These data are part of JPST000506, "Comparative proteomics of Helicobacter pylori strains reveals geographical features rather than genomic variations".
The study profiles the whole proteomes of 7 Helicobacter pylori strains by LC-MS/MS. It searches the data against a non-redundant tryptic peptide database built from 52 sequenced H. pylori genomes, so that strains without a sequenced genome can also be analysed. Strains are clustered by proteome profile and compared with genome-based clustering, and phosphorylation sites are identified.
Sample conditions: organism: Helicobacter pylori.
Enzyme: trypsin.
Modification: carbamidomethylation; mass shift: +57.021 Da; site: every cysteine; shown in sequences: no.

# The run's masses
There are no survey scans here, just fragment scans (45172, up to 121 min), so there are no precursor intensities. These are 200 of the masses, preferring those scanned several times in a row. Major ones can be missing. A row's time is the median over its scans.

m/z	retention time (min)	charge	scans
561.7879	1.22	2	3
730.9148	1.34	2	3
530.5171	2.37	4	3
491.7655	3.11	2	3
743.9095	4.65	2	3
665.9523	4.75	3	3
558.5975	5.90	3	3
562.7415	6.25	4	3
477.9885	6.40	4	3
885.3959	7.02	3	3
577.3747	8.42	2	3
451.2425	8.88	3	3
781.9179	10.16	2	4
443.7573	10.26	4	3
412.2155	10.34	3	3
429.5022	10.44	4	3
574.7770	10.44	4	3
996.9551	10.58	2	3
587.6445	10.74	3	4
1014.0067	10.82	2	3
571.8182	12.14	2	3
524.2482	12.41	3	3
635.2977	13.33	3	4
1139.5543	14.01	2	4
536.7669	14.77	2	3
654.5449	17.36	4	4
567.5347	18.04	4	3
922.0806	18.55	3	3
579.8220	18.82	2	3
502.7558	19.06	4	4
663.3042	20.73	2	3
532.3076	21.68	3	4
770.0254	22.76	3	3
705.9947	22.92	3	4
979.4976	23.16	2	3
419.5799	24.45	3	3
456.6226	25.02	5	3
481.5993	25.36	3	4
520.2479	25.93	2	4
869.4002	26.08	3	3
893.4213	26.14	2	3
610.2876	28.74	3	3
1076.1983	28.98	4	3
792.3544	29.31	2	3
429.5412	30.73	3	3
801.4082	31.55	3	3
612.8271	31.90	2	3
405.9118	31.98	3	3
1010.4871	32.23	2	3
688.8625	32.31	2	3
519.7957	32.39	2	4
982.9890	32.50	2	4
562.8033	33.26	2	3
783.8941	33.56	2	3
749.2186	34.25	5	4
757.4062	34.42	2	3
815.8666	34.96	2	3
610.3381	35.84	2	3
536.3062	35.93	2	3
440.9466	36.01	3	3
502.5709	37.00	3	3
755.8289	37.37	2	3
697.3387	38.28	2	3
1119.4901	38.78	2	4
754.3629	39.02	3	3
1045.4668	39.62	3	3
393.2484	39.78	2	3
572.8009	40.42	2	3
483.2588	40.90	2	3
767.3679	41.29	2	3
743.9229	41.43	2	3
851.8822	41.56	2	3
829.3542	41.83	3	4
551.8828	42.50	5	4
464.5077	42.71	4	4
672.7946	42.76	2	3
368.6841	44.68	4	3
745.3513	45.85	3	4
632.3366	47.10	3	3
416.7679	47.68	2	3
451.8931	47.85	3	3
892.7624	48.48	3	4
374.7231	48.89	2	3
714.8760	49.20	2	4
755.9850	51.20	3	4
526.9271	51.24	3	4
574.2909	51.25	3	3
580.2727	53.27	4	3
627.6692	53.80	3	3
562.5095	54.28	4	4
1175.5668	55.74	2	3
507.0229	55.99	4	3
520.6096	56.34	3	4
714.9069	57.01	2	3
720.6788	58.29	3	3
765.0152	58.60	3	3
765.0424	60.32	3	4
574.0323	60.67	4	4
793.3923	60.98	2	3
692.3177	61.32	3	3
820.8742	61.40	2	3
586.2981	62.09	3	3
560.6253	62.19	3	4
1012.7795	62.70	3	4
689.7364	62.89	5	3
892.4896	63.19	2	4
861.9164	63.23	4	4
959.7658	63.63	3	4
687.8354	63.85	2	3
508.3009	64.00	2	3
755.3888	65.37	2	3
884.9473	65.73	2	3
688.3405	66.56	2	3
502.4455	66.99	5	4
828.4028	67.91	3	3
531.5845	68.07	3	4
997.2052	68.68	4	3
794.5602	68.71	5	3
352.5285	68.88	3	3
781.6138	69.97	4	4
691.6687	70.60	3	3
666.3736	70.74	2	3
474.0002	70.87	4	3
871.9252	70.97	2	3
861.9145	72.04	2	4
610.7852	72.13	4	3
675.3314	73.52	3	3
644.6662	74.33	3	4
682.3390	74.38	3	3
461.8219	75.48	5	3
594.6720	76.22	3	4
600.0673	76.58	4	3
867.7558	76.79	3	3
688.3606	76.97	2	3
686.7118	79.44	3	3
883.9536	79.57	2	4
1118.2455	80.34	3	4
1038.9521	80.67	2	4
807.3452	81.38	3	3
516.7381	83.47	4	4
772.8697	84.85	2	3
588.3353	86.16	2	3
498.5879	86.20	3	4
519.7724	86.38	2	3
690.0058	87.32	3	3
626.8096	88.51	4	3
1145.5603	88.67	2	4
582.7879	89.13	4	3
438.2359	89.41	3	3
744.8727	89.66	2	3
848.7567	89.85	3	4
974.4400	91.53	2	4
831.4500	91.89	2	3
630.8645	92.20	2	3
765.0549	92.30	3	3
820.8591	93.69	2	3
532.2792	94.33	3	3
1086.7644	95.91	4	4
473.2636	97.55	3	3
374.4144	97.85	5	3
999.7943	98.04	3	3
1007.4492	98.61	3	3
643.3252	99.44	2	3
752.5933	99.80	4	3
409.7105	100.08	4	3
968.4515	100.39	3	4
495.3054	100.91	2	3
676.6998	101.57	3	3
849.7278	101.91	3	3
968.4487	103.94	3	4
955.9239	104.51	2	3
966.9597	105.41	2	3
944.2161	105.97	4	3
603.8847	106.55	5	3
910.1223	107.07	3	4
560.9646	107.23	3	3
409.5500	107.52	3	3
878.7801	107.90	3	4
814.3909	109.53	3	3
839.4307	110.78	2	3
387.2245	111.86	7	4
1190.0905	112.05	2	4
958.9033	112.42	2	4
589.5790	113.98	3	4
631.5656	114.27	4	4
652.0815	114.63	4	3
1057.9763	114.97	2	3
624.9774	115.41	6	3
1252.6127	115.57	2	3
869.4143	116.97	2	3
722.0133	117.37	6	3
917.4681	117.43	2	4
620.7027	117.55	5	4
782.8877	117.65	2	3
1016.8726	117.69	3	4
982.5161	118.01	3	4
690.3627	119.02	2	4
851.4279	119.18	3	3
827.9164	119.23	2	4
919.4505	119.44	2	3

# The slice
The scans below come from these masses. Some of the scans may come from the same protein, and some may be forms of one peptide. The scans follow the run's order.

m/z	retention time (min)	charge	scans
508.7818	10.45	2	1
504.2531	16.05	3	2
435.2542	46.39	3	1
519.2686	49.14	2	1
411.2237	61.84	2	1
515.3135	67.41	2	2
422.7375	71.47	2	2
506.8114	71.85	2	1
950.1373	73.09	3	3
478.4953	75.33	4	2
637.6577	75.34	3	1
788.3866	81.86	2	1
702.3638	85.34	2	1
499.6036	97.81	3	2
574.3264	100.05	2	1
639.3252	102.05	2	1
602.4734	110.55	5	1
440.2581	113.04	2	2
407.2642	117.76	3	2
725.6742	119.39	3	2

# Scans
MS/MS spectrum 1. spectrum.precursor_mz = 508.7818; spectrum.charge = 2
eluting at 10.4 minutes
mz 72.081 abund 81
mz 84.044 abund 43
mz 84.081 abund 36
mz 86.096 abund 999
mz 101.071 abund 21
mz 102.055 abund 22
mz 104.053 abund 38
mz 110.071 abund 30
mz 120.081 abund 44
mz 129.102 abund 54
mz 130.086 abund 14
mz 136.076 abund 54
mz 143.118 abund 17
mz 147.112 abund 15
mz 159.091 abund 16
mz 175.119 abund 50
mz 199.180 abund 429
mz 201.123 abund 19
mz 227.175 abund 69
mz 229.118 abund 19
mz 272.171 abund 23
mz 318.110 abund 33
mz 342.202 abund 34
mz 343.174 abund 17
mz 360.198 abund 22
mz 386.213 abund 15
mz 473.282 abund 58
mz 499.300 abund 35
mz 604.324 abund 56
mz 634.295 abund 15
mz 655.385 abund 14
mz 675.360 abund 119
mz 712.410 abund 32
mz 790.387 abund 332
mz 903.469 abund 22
Top candidate: LIDAMINAR
Confidence: 0.99
Assigned peaks: 86.10 immonium L/I | 104.05 immonium M | 175.12 y1 | 199.18 a2 | 201.12 internal-ID-28 | 227.18 b2 | 229.12 internal-ID | 318.11 internal-DAM | 342.20 b3 | 343.17 y3-17 | 360.20 y3 | 473.28 y4 | 604.32 y5 | 675.36 y6 | 790.39 y7 | 903.47 y8
Probably co-isolated: MWQQSGPGGVINPR/3 at m/z 509.59, with 272.17 y2 | 386.21 y3 | 499.30 y4 | 655.39 y6 | 712.41 y7

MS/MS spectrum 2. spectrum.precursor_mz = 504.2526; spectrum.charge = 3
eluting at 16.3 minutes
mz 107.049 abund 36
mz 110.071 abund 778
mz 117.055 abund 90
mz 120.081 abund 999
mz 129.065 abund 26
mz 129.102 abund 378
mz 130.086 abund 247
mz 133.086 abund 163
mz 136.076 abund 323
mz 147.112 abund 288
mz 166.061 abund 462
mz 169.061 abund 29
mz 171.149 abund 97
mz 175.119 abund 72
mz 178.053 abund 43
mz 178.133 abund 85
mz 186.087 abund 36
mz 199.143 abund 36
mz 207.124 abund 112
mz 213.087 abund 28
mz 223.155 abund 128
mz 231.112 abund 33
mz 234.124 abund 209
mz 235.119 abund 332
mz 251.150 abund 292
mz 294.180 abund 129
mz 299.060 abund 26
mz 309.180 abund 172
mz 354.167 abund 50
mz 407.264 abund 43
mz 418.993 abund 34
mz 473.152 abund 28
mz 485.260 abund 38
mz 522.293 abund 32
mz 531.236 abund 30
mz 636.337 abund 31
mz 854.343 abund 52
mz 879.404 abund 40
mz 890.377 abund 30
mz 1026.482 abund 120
Top candidate: IHPHFNENDLFK
Confidence: 0.99
Assigned peaks: 110.07 immonium H | 120.08 immonium F | 129.10 y1-18 | 130.09 y1-17 | 147.11 y1 | 207.12 internal-HP-28 | 223.16 a2 | 235.12 internal-HP | 251.15 b2 | 294.18 y2 | 407.26 y3 | 485.26 b4 | 522.29 y4 | 636.34 y5 | 879.40 y7 | 1026.48 y8

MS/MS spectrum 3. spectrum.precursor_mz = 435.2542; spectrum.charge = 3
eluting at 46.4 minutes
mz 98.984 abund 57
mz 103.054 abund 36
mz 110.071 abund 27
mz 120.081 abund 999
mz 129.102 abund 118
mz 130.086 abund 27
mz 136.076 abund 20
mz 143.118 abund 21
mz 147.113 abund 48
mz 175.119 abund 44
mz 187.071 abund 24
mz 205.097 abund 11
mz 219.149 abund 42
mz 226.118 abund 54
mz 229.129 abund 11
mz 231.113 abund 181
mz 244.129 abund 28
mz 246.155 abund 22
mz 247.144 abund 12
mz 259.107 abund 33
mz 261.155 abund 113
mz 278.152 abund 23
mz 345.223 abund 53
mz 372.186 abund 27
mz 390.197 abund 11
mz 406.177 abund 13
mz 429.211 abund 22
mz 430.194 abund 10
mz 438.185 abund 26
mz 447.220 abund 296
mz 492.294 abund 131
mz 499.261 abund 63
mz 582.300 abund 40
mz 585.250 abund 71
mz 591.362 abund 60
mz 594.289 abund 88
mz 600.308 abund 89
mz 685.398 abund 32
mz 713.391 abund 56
Top candidate: RNIDTLVFVAR
Confidence: 0.99
Assigned peaks: 120.08 immonium F | 175.12 y1 | 219.15 internal-VF-28 | 229.13 y2-17 | 246.16 y2 | 247.14 internal-VF | 345.22 y3 | 492.29 y4 | 499.26 b4 | 582.30 b5-18 | 591.36 y5 | 600.31 b5 | 685.40 a6 | 713.39 b6

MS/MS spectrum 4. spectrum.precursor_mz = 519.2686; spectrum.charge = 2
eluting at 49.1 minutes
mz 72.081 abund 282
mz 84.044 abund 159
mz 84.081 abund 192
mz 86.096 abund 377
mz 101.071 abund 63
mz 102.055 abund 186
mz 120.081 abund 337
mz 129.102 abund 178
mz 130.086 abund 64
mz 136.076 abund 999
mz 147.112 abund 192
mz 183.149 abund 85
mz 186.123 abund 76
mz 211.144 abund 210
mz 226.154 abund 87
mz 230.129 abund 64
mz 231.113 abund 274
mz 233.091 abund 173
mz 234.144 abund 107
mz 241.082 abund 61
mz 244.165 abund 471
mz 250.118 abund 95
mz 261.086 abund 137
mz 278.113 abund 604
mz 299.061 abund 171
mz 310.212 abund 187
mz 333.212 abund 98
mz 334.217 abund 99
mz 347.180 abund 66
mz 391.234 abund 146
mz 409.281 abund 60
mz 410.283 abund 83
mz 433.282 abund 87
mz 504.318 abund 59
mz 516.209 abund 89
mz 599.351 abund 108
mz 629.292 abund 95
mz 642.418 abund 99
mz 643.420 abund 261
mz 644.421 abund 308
Top candidate: QFEEIFPK
Confidence: 0.99
Assigned peaks: 84.04 immonium E-18 | 84.08 immonium K-17 | 86.10 immonium L/I | 101.07 a1 | 102.06 immonium E | 120.08 immonium F | 129.10 y1-18 | 130.09 y1-17 | 147.11 y1 | 226.15 y2-18 | 244.17 y2 | 391.23 y3 | 504.32 y4 | 516.21 b4-18 | 629.29 b5-18

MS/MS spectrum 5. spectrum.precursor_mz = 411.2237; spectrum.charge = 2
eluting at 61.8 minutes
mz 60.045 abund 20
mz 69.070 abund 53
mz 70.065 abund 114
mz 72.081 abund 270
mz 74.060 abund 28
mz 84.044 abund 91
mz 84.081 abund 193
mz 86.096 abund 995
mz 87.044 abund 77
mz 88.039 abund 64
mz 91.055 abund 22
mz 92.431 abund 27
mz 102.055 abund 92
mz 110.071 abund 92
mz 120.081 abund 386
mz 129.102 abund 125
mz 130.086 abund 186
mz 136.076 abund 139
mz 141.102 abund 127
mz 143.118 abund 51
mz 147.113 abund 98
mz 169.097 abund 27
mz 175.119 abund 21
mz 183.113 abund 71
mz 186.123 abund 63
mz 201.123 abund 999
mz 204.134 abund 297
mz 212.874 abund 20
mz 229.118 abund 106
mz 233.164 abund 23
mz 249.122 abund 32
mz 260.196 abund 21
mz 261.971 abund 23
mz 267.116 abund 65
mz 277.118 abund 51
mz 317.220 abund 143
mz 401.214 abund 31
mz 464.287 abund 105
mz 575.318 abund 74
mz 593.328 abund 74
Top candidate: (ac)-SVEFGIK
Confidence: 0.99
Assigned peaks: 60.05 immonium S | 72.08 immonium V | 84.04 immonium E-18 | 84.08 immonium K-17 | 86.10 immonium L/I | 102.06 a1 | 120.08 immonium F | 129.10 y1-18 | 130.09 y1-17 | 147.11 y1 | 201.12 a2 | 229.12 b2 | 249.12 internal-EF-28 | 260.20 y2 | 277.12 internal-EF | 317.22 y3 | 464.29 y4 | 575.32 y5-18 | 593.33 y5

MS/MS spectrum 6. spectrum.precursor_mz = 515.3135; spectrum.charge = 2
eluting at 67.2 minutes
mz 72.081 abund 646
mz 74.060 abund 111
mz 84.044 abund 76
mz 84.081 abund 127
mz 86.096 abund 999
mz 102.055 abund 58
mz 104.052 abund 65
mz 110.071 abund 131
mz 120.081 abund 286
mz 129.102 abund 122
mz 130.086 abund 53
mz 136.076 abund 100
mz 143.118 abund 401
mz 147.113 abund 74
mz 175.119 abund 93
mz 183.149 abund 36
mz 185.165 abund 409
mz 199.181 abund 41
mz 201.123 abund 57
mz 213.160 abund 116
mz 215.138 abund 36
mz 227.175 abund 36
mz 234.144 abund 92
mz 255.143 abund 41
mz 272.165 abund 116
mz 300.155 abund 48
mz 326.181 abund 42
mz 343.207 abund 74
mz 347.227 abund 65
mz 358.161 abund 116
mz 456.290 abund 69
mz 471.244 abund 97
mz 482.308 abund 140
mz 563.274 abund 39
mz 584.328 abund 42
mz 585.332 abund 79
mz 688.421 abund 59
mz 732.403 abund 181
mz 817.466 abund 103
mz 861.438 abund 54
Top candidate: VLEDILISK
Confidence: 0.80
Assigned peaks: 72.08 immonium V | 84.04 immonium E-18 | 84.08 immonium K-17 | 86.10 immonium L/I | 102.06 immonium E | 129.10 y1-18 | 130.09 y1-17 | 147.11 y1 | 185.17 a2 | 199.18 internal-IL-28 | 201.12 internal-IS | 213.16 b2 | 227.18 internal-IL | 234.14 y2 | 347.23 y3 | 358.16 internal-LED | 471.24 internal-LEDI | 688.42 y6 | 817.47 y7

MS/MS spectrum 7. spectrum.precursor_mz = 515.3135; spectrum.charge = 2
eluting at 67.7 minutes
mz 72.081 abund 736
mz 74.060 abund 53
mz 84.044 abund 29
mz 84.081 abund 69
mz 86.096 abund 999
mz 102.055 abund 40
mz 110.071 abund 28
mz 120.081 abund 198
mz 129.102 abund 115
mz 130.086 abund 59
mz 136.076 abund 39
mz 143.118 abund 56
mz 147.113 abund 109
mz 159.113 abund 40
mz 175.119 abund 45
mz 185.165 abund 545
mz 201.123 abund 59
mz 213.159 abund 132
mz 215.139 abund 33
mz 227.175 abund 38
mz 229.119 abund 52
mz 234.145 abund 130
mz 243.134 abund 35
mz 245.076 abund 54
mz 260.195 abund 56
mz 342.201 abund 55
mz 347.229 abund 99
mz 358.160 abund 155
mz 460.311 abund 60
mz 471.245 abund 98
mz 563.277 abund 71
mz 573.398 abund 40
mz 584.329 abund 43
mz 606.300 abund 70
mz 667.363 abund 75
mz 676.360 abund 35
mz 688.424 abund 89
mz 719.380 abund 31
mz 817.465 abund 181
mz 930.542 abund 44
Top candidate: VLEDILISK
Confidence: 0.99
Assigned peaks: 72.08 immonium V | 84.04 immonium E-18 | 84.08 immonium K-17 | 86.10 immonium L/I | 102.06 immonium E | 129.10 y1-18 | 130.09 y1-17 | 147.11 y1 | 185.17 a2 | 201.12 internal-IS | 213.16 b2 | 215.14 internal-LE-28 | 227.18 internal-IL | 229.12 internal-DI | 234.15 y2 | 243.13 internal-LE | 245.08 internal-ED | 342.20 b3 | 347.23 y3 | 358.16 internal-LED | 460.31 y4 | 471.25 internal-LEDI | 573.40 y5 | 688.42 y6 | 817.47 y7 | 930.54 y8

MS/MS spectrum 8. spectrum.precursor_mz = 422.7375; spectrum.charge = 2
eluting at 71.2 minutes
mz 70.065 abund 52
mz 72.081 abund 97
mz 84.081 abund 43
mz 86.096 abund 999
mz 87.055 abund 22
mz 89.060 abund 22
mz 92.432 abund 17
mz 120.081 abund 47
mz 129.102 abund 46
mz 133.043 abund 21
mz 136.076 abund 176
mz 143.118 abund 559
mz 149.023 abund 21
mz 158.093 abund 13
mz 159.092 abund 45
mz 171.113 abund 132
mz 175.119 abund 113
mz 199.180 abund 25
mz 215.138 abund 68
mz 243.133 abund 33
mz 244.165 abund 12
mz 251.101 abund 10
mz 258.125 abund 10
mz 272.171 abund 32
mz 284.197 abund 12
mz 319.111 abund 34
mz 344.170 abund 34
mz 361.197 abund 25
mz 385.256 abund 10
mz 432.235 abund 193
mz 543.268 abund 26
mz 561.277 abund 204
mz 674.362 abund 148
Top candidate: GLLEAWR
Confidence: 0.99
Assigned peaks: 86.10 immonium L/I | 143.12 a2 | 158.09 y1-17 | 159.09 immonium W | 171.11 b2 | 175.12 y1 | 215.14 internal-LE-28 | 243.13 internal-LE | 258.13 internal-AW | 284.20 b3 | 344.17 y2-17 | 361.20 y2 | 432.24 y3 | 543.27 y4-18 | 561.28 y4 | 674.36 y5

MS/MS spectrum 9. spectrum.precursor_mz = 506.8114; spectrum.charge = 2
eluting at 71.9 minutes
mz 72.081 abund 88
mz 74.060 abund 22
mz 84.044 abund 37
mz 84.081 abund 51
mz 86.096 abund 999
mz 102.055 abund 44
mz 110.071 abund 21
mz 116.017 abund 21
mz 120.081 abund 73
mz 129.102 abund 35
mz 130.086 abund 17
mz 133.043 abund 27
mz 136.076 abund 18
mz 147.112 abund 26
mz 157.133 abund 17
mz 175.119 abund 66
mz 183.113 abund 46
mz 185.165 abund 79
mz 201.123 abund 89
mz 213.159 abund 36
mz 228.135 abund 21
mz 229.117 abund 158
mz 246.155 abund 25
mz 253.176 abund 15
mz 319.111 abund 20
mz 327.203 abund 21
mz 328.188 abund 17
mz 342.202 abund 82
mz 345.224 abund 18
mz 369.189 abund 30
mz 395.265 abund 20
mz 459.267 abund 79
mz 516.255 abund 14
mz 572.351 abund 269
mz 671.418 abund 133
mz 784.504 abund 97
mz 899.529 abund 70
Top candidate: IDLVLNVAR
Confidence: 0.99
Assigned peaks: 72.08 immonium V | 86.10 immonium L/I | 175.12 y1 | 185.17 internal-LV-28 | 201.12 a2 | 213.16 internal-LV | 228.14 internal-LN | 229.12 b2 | 246.16 y2 | 327.20 internal-VLN | 328.19 internal-DLV | 342.20 b3 | 345.22 y3 | 459.27 y4 | 572.35 y5 | 671.42 y6 | 784.50 y7 | 899.53 y8

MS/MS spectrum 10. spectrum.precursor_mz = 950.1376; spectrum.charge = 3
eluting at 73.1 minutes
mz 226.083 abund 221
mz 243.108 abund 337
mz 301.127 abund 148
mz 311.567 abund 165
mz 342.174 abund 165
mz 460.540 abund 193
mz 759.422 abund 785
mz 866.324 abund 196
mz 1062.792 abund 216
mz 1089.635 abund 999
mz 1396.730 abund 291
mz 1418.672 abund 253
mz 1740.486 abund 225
Top candidate: NQVQNAQNQANNYGSQPILSQYVAAK
Confidence: 0.60
Assigned peaks: 226.08 b2-17 | 243.11 b2 | 342.17 b3 | 1089.64 y10

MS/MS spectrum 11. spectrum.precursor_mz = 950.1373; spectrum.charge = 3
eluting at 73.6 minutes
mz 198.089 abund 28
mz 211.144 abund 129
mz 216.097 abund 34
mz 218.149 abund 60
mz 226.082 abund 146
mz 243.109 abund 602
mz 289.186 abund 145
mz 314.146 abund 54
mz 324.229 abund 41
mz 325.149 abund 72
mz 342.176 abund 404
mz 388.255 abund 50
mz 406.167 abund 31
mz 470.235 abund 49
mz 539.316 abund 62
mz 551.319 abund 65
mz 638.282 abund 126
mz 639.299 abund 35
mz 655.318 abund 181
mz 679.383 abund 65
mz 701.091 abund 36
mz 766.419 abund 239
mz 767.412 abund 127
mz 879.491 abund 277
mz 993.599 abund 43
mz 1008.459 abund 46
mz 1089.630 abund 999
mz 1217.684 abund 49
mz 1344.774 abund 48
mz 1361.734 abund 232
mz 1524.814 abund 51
Top candidate: NQVQNAQNQANNYGSQPILSQYVAAK
Confidence: 0.99
Assigned peaks: 198.09 internal-SQ-18 | 211.14 internal-PI | 216.10 internal-SQ | 218.15 y2 | 226.08 b2-17 | 243.11 b2 | 289.19 y3 | 314.15 internal-QNA | 324.23 internal-PIL | 325.15 b3-17 | 342.18 b3 | 388.26 y4 | 470.24 b4 | 539.32 internal-PILSQ | 551.32 y5 | 638.28 b6-17 | 655.32 b6 | 679.38 y6 | 879.49 y8 | 1008.46 b9-17 | 1089.63 y10 | 1217.68 y11 | 1361.73 y13 | 1524.81 y14

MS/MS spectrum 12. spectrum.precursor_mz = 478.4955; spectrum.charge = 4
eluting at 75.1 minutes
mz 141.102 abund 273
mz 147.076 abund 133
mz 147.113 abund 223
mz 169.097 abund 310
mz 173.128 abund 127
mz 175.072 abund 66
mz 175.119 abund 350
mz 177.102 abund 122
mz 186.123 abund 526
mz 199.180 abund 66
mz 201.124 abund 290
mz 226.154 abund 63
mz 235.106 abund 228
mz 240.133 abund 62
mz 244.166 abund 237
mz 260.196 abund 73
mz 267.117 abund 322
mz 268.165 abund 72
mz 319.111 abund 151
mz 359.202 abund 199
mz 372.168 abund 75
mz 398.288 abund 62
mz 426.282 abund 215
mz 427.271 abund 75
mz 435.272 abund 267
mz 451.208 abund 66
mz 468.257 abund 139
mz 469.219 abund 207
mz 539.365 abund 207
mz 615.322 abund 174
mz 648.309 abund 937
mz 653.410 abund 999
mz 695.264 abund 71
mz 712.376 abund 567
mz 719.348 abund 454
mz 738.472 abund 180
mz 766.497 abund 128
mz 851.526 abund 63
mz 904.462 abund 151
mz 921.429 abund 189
Top candidate: ILNHDCVSFLPFSHPK
Confidence: 0.90
Assigned peaks: 147.11 y1 | 199.18 a2 | 226.15 y2-18 | 244.17 y2 | 468.26 y4 | 615.32 y5 | 712.38 y6 | 921.43 b8-18

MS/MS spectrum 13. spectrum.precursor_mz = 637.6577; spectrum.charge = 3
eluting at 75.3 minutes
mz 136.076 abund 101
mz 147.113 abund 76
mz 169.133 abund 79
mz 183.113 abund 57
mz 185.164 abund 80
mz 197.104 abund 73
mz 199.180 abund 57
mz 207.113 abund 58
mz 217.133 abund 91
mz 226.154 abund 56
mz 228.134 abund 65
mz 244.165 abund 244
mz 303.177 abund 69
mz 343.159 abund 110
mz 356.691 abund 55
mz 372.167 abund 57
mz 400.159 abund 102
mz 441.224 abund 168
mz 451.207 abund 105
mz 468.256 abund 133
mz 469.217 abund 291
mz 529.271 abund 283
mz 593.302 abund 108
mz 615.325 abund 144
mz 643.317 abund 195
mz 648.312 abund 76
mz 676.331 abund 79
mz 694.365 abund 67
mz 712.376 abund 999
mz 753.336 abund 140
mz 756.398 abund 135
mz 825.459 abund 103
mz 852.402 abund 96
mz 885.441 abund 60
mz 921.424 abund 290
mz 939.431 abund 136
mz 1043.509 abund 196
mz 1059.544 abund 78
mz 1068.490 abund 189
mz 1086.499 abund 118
The same neutral mass as scan 12, at another charge and at about the same time. Recurring here: that scan's y1, y2, y4, y5 and y6.
Top candidate: ILNHDCVSFLPFSHPK
Confidence: 0.99
Assigned peaks: 147.11 y1 | 199.18 a2 | 226.15 y2-18 | 228.13 internal-LN | 244.17 y2 | 356.69 y6(2+) | 372.17 internal-FSH | 468.26 y4 | 469.22 internal-PFSH | 593.30 b5 | 615.33 y5 | 694.37 y6-18 | 712.38 y6 | 753.34 b6 | 825.46 y7 | 852.40 b7 | 921.42 b8-18 | 939.43 b8 | 1068.49 b9-18 | 1086.50 b9

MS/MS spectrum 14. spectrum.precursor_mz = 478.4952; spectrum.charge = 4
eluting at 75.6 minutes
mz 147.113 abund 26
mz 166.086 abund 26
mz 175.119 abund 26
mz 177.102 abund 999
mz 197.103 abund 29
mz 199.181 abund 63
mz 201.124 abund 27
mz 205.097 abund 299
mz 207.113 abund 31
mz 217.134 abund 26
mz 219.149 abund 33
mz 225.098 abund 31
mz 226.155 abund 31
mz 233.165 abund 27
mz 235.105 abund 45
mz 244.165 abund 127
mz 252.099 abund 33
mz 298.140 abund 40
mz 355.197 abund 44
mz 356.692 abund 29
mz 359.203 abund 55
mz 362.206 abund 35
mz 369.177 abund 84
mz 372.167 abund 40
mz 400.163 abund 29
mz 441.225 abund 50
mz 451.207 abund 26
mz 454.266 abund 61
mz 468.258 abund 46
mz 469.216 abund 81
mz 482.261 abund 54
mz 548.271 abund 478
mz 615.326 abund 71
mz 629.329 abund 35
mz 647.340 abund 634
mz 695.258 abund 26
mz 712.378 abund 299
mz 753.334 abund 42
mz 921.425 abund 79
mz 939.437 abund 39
The same neutral mass as scan 13, in a different charge state and at about the same time. Recurring here: that scan's b6, b8, y1, y2, y4, y5, y6 and y6(2+).
Top candidate: ILNHDCVSFLPFSHPK
Confidence: 0.90
Assigned peaks: 147.11 y1 | 199.18 a2 | 226.16 y2-18 | 244.17 y2 | 356.69 y6(2+) | 468.26 y4 | 615.33 y5 | 712.38 y6 | 753.33 b6 | 921.43 b8-18 | 939.44 b8

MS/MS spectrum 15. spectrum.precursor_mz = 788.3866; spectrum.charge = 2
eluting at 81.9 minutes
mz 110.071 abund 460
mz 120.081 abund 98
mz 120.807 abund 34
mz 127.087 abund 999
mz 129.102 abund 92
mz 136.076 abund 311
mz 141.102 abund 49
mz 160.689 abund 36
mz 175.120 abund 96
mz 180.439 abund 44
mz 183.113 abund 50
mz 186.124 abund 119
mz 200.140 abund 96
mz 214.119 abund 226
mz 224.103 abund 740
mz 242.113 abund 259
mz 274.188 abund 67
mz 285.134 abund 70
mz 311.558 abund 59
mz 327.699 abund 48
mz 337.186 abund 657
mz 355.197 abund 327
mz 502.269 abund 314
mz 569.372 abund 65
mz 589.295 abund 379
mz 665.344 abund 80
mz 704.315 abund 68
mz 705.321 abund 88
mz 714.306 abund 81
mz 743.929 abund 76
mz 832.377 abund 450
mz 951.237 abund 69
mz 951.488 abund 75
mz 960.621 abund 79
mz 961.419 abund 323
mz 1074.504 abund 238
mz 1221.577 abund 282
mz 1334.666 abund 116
Top candidate: unassigned

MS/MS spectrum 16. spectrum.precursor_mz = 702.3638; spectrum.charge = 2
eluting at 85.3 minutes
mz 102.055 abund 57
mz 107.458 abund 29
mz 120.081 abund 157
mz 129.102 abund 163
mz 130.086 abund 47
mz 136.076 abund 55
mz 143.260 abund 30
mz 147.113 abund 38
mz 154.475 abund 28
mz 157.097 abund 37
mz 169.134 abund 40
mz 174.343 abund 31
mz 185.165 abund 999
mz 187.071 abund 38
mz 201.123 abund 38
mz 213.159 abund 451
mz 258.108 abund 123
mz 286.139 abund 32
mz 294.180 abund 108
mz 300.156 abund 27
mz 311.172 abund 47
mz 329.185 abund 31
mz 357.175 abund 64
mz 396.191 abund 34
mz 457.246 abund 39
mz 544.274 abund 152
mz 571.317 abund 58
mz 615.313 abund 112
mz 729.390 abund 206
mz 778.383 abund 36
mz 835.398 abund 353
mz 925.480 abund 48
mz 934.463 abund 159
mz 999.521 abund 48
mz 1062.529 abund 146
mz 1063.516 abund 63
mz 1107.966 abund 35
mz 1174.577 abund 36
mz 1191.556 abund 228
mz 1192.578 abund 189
Top candidate: IVEGAVGYASYFK
Confidence: 0.99
Assigned peaks: 102.06 immonium E | 120.08 immonium F | 129.10 y1-18 | 130.09 y1-17 | 136.08 immonium Y | 147.11 y1 | 157.10 internal-VG | 185.17 a2 | 187.07 internal-EG | 213.16 b2 | 258.11 internal-EGA | 286.14 internal-VEG | 294.18 y2 | 357.18 internal-VEGA | 457.25 y3 | 544.27 y4 | 615.31 y5 | 778.38 y6 | 835.40 y7 | 934.46 y8 | 1062.53 y10 | 1191.56 y11

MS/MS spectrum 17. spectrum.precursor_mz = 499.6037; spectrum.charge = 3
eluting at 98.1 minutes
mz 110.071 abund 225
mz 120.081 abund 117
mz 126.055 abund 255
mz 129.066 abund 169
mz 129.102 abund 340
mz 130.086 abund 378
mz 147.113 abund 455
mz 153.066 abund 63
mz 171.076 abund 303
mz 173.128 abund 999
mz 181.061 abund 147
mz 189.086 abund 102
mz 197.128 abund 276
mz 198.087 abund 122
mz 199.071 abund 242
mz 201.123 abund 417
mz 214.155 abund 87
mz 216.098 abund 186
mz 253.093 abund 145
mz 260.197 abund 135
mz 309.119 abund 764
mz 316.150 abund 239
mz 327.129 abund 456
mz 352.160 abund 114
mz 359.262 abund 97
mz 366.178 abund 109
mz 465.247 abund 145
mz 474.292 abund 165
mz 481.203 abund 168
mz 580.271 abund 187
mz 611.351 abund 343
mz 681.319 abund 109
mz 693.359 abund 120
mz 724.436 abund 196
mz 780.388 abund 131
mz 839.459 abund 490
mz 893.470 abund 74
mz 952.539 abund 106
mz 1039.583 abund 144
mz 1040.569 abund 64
Top candidate: ESQISLDIHDVIK
Confidence: 0.99
Assigned peaks: 110.07 immonium H | 129.10 y1-18 | 130.09 y1-17 | 147.11 y1 | 189.09 a2 | 199.07 b2-18 | 260.20 y2 | 316.15 internal-SLD | 327.13 b3-18 | 352.16 internal-HDV | 359.26 y3 | 366.18 internal-DIH | 465.25 internal-IHDV | 474.29 y4 | 481.20 internal-DIHD | 611.35 y5 | 724.44 y6 | 839.46 y7 | 952.54 y8 | 1039.58 y9

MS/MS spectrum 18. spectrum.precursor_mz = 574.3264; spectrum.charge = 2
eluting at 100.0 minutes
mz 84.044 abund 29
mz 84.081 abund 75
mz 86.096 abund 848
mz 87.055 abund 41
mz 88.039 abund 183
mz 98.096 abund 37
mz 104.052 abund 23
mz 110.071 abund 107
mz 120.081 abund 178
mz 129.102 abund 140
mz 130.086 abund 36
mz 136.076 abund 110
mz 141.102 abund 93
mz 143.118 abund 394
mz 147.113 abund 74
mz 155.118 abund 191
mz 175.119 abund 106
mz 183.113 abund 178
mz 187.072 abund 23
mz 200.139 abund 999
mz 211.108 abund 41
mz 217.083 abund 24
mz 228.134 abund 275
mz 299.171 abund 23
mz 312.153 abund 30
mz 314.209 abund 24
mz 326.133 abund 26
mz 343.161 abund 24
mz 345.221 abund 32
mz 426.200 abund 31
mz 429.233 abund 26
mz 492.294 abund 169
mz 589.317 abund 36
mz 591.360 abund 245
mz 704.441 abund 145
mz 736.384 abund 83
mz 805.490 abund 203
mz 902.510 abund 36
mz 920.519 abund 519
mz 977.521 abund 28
Compared with scan 3, the neutral mass is about 156.10 Da lighter. The peaks in common include that scan's y1, y3, y4 and y5. Shifted by that mass: scan 3's b4 to 343.16 (b3 here).
Top candidate: NIDTLVFVAR
Confidence: 0.99
Assigned peaks: 86.10 immonium L/I | 87.06 a1 | 88.04 immonium D | 120.08 immonium F | 175.12 y1 | 200.14 a2 | 211.11 b2-17 | 217.08 internal-DT | 228.13 b2 | 314.21 internal-TLV | 326.13 b3-17 | 343.16 b3 | 345.22 y3 | 426.20 b4-18 | 429.23 internal-DTLV | 492.29 y4 | 591.36 y5 | 704.44 y6 | 805.49 y7 | 902.51 b8 | 920.52 y8

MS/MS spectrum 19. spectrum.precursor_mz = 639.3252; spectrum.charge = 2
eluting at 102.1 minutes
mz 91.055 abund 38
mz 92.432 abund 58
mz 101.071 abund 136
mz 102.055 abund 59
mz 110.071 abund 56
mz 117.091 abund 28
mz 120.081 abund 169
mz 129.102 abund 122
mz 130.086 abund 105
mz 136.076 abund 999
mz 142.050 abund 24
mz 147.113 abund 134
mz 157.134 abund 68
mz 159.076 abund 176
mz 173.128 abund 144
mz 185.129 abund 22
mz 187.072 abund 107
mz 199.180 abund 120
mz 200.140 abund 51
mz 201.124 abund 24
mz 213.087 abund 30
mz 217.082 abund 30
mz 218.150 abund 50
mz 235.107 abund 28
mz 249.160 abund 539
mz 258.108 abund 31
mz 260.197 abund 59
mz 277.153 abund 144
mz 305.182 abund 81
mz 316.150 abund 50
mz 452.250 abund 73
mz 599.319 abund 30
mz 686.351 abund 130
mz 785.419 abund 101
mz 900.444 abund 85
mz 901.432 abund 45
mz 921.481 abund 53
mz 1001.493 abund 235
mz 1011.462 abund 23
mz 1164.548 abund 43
Top candidate: IYTDVSFFSAK
Confidence: 0.99
Assigned peaks: 120.08 immonium F | 129.10 y1-18 | 130.09 y1-17 | 136.08 immonium Y | 147.11 y1 | 159.08 internal-SA | 200.14 y2-18 | 201.12 y2-17 | 217.08 internal-TD | 218.15 y2 | 235.11 internal-SF | 249.16 a2 | 277.15 b2 | 305.18 y3 | 316.15 internal-TDV | 452.25 y4 | 599.32 y5 | 686.35 y6 | 785.42 y7 | 900.44 y8 | 1001.49 y9 | 1164.55 y10

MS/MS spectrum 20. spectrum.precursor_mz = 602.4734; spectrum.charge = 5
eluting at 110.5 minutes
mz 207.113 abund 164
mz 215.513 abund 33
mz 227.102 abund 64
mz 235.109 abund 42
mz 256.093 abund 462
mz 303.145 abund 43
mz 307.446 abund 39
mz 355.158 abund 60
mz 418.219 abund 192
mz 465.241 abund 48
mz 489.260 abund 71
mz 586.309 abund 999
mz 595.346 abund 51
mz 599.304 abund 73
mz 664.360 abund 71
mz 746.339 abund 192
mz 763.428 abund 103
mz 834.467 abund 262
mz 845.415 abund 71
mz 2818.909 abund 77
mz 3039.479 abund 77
Top candidate: unassigned

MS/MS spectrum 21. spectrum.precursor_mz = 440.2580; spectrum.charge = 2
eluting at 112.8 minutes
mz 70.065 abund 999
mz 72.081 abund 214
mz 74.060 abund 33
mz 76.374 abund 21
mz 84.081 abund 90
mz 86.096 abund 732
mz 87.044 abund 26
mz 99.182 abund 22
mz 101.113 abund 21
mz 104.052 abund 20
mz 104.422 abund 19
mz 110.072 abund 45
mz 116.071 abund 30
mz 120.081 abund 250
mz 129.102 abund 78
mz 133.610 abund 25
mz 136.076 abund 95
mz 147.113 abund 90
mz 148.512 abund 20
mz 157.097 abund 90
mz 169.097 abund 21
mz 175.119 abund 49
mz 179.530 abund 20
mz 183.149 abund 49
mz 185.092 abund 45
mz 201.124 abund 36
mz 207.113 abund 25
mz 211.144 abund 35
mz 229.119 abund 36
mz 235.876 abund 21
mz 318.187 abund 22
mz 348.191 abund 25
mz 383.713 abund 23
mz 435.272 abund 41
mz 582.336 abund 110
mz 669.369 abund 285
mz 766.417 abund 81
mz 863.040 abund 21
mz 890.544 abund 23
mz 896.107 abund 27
Top candidate: LPSFIFR
Confidence: 0.98
Assigned peaks: 70.07 immonium P | 86.10 immonium L/I | 120.08 immonium F | 157.10 internal-PS-28 | 175.12 y1 | 183.15 a2 | 185.09 internal-PS | 211.14 b2 | 348.19 internal-SFI | 383.71 y6(2+) | 435.27 y3 | 582.34 y4 | 669.37 y5 | 766.42 y6

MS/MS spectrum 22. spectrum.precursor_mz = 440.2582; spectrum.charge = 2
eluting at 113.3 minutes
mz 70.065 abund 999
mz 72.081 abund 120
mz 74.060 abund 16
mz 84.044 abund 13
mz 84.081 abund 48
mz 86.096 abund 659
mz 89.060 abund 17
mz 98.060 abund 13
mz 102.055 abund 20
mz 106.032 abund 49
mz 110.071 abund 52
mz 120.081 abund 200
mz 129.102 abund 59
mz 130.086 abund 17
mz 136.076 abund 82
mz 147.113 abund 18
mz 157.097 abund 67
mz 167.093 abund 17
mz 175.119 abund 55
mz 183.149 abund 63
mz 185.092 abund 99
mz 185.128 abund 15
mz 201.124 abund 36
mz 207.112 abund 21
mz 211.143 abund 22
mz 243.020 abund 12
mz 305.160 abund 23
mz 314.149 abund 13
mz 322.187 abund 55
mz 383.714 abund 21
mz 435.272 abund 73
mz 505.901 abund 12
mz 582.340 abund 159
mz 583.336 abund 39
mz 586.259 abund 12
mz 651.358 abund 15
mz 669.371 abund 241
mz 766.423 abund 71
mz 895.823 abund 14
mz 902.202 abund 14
The same precursor as scan 21. The peaks in common include that scan's b2, y1, y3, y4, y5, y6 and y6(2+).
Top candidate: LPSFIFR
Confidence: 0.99
Assigned peaks: 70.07 immonium P | 86.10 immonium L/I | 120.08 immonium F | 157.10 internal-PS-28 | 175.12 y1 | 183.15 a2 | 185.09 internal-PS | 211.14 b2 | 305.16 y2-17 | 322.19 y2 | 383.71 y6(2+) | 435.27 y3 | 582.34 y4 | 651.36 y5-18 | 669.37 y5 | 766.42 y6

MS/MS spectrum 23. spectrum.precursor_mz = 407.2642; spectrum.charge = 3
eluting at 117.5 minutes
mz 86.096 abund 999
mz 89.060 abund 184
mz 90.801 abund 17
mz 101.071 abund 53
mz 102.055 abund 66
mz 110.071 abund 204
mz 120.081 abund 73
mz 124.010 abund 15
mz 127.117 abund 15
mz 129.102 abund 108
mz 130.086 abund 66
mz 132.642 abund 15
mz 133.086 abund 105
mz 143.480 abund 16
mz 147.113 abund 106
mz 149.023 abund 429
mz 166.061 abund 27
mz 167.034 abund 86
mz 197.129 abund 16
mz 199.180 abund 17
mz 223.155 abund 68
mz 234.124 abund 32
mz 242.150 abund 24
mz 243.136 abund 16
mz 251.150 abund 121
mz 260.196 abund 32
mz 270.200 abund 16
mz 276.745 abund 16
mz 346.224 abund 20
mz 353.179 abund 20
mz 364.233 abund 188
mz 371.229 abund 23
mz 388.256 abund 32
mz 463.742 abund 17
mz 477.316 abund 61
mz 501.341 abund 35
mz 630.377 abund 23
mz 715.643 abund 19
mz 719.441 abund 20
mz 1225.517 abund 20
Top candidate: LLHILEIQLK
Confidence: 0.90
Not ruled out: LHLILEIQLK (prob. 0.10)
Two adjacent residues could be the other way round.
Assigned peaks, assuming the first: 86.10 immonium L/I | 101.07 immonium Q | 102.06 immonium E | 110.07 immonium H | 129.10 y1-18 | 130.09 y1-17 | 147.11 y1 | 199.18 a2 | 223.16 internal-LH-28 | 242.15 internal-IQ | 251.15 internal-LH | 260.20 y2 | 346.22 b3-18 | 364.23 b3 | 371.23 y3-17 | 388.26 y3 | 477.32 b4 | 501.34 y4 | 630.38 y5 | 719.44 b6

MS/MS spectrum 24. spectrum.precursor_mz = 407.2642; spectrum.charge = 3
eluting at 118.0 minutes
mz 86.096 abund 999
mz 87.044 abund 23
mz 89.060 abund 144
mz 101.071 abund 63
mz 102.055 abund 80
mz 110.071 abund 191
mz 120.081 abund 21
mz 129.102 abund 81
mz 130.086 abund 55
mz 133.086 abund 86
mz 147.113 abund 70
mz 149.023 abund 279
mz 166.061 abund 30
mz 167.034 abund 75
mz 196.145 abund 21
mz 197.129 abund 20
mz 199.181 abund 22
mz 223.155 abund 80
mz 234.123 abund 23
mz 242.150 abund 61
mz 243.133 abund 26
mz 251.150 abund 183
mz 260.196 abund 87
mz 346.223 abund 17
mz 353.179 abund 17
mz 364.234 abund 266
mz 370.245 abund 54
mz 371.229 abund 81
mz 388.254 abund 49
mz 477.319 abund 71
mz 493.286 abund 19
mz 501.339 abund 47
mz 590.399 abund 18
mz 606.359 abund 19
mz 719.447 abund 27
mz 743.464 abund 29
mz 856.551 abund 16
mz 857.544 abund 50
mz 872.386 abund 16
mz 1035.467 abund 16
The same precursor as scan 23. Shared peaks include that scan's b3, b4, b6, y1, y2, y3 and y4.
Top candidate: LLHILEIQLK
Confidence: 0.90
Not ruled out: LHLILEIQLK (prob. 0.10)
Two adjacent residues could be the other way round.
Assigned peaks, assuming the first: 86.10 immonium L/I | 101.07 immonium Q | 102.06 immonium E | 110.07 immonium H | 129.10 y1-18 | 130.09 y1-17 | 147.11 y1 | 199.18 a2 | 223.16 internal-LH-28 | 242.15 internal-IQ | 243.13 internal-LE | 251.15 internal-LH | 260.20 y2 | 346.22 b3-18 | 364.23 b3 | 370.25 y3-18 | 371.23 y3-17 | 388.25 y3 | 477.32 b4 | 501.34 y4 | 590.40 b5 | 719.45 b6 | 743.46 y6 | 856.55 y7

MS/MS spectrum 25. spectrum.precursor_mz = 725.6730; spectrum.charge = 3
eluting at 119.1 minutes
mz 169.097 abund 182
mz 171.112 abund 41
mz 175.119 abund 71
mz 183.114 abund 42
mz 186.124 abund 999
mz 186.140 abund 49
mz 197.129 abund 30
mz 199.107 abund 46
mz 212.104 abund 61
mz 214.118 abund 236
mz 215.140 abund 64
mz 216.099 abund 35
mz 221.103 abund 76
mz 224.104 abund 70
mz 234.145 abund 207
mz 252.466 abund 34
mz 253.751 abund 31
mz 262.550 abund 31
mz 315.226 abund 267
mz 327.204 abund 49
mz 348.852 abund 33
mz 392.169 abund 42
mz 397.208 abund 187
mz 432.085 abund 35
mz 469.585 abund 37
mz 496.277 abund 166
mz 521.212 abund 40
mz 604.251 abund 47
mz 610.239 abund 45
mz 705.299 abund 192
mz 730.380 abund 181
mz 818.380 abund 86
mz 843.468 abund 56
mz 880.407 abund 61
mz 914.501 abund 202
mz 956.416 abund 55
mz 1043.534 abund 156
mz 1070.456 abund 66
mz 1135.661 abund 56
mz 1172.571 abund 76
Top candidate: unassigned

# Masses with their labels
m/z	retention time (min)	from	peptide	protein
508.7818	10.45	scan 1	LIDAMINAR	Membrane protein (A0A1A9HB57)
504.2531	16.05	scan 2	IHPHFNENDLFK	ppk
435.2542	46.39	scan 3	RNIDTLVFVAR	HAD-IA family hydrolase (A0A7K1P1K4)
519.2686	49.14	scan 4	QFEEIFPK	HAD-IA family hydrolase (A0A7K1P1K4)
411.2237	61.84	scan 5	(ac)-SVEFGIK	Membrane protein (A0A1A9HB57)
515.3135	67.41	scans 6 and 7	VLEDILISK	HAD-IA family hydrolase (A0A7K1P1K4)
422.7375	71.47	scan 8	GLLEAWR	fliS
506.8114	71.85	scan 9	IDLVLNVAR	fliS
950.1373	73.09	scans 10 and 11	NQVQNAQNQANNYGSQPILSQYVAAK	a variant or close relative of Membrane protein (A0A1A9HB57)
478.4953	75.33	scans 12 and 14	ILNHDCVSFLPFSHPK	HAD-IA family hydrolase (A0A7K1P1K4)
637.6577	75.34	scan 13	ILNHDCVSFLPFSHPK	HAD-IA family hydrolase (A0A7K1P1K4)
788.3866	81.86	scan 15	unknown	-
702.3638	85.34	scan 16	IVEGAVGYASYFK	HAD-IA family hydrolase (A0A7K1P1K4)
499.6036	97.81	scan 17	ESQISLDIHDVIK	HAD-IA family hydrolase (A0A7K1P1K4)
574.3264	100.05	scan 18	NIDTLVFVAR	HAD-IA family hydrolase (A0A7K1P1K4)
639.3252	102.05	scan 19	IYTDVSFFSAK	a variant or close relative of ppk
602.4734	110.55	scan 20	unknown	-
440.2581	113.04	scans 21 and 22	LPSFIFR	ppk
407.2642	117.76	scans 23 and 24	LLHILEIQLK	ppk
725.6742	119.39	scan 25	unknown	-

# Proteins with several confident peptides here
- Scans 1, 5 and 11: 3 peptides of Membrane protein (AA973_05175, A0A1A9HB57) or of its close relatives. Scan 10 may belong here too.
- Scans 2, 19, 21, 22, 23 and 24: 4 peptides of Polyphosphate kinase (ppk, O25654) or of its close relatives.
- Scans 3, 4, 7, 12, 13, 14, 16, 17 and 18: 7 peptides of HAD-IA family hydrolase (F7218_05760, A0A7K1P1K4). These scans cover residues 130-138, 206-213, 274-284, 418-433 and 482-507 of its 592 residues. Scan 6 may belong here too.
- Scans 8 and 9: 2 peptides of Flagellar secretion chaperone FliS (fliS, A0AAE7DUB1). These scans cover residues 103-118 of its 126 residues.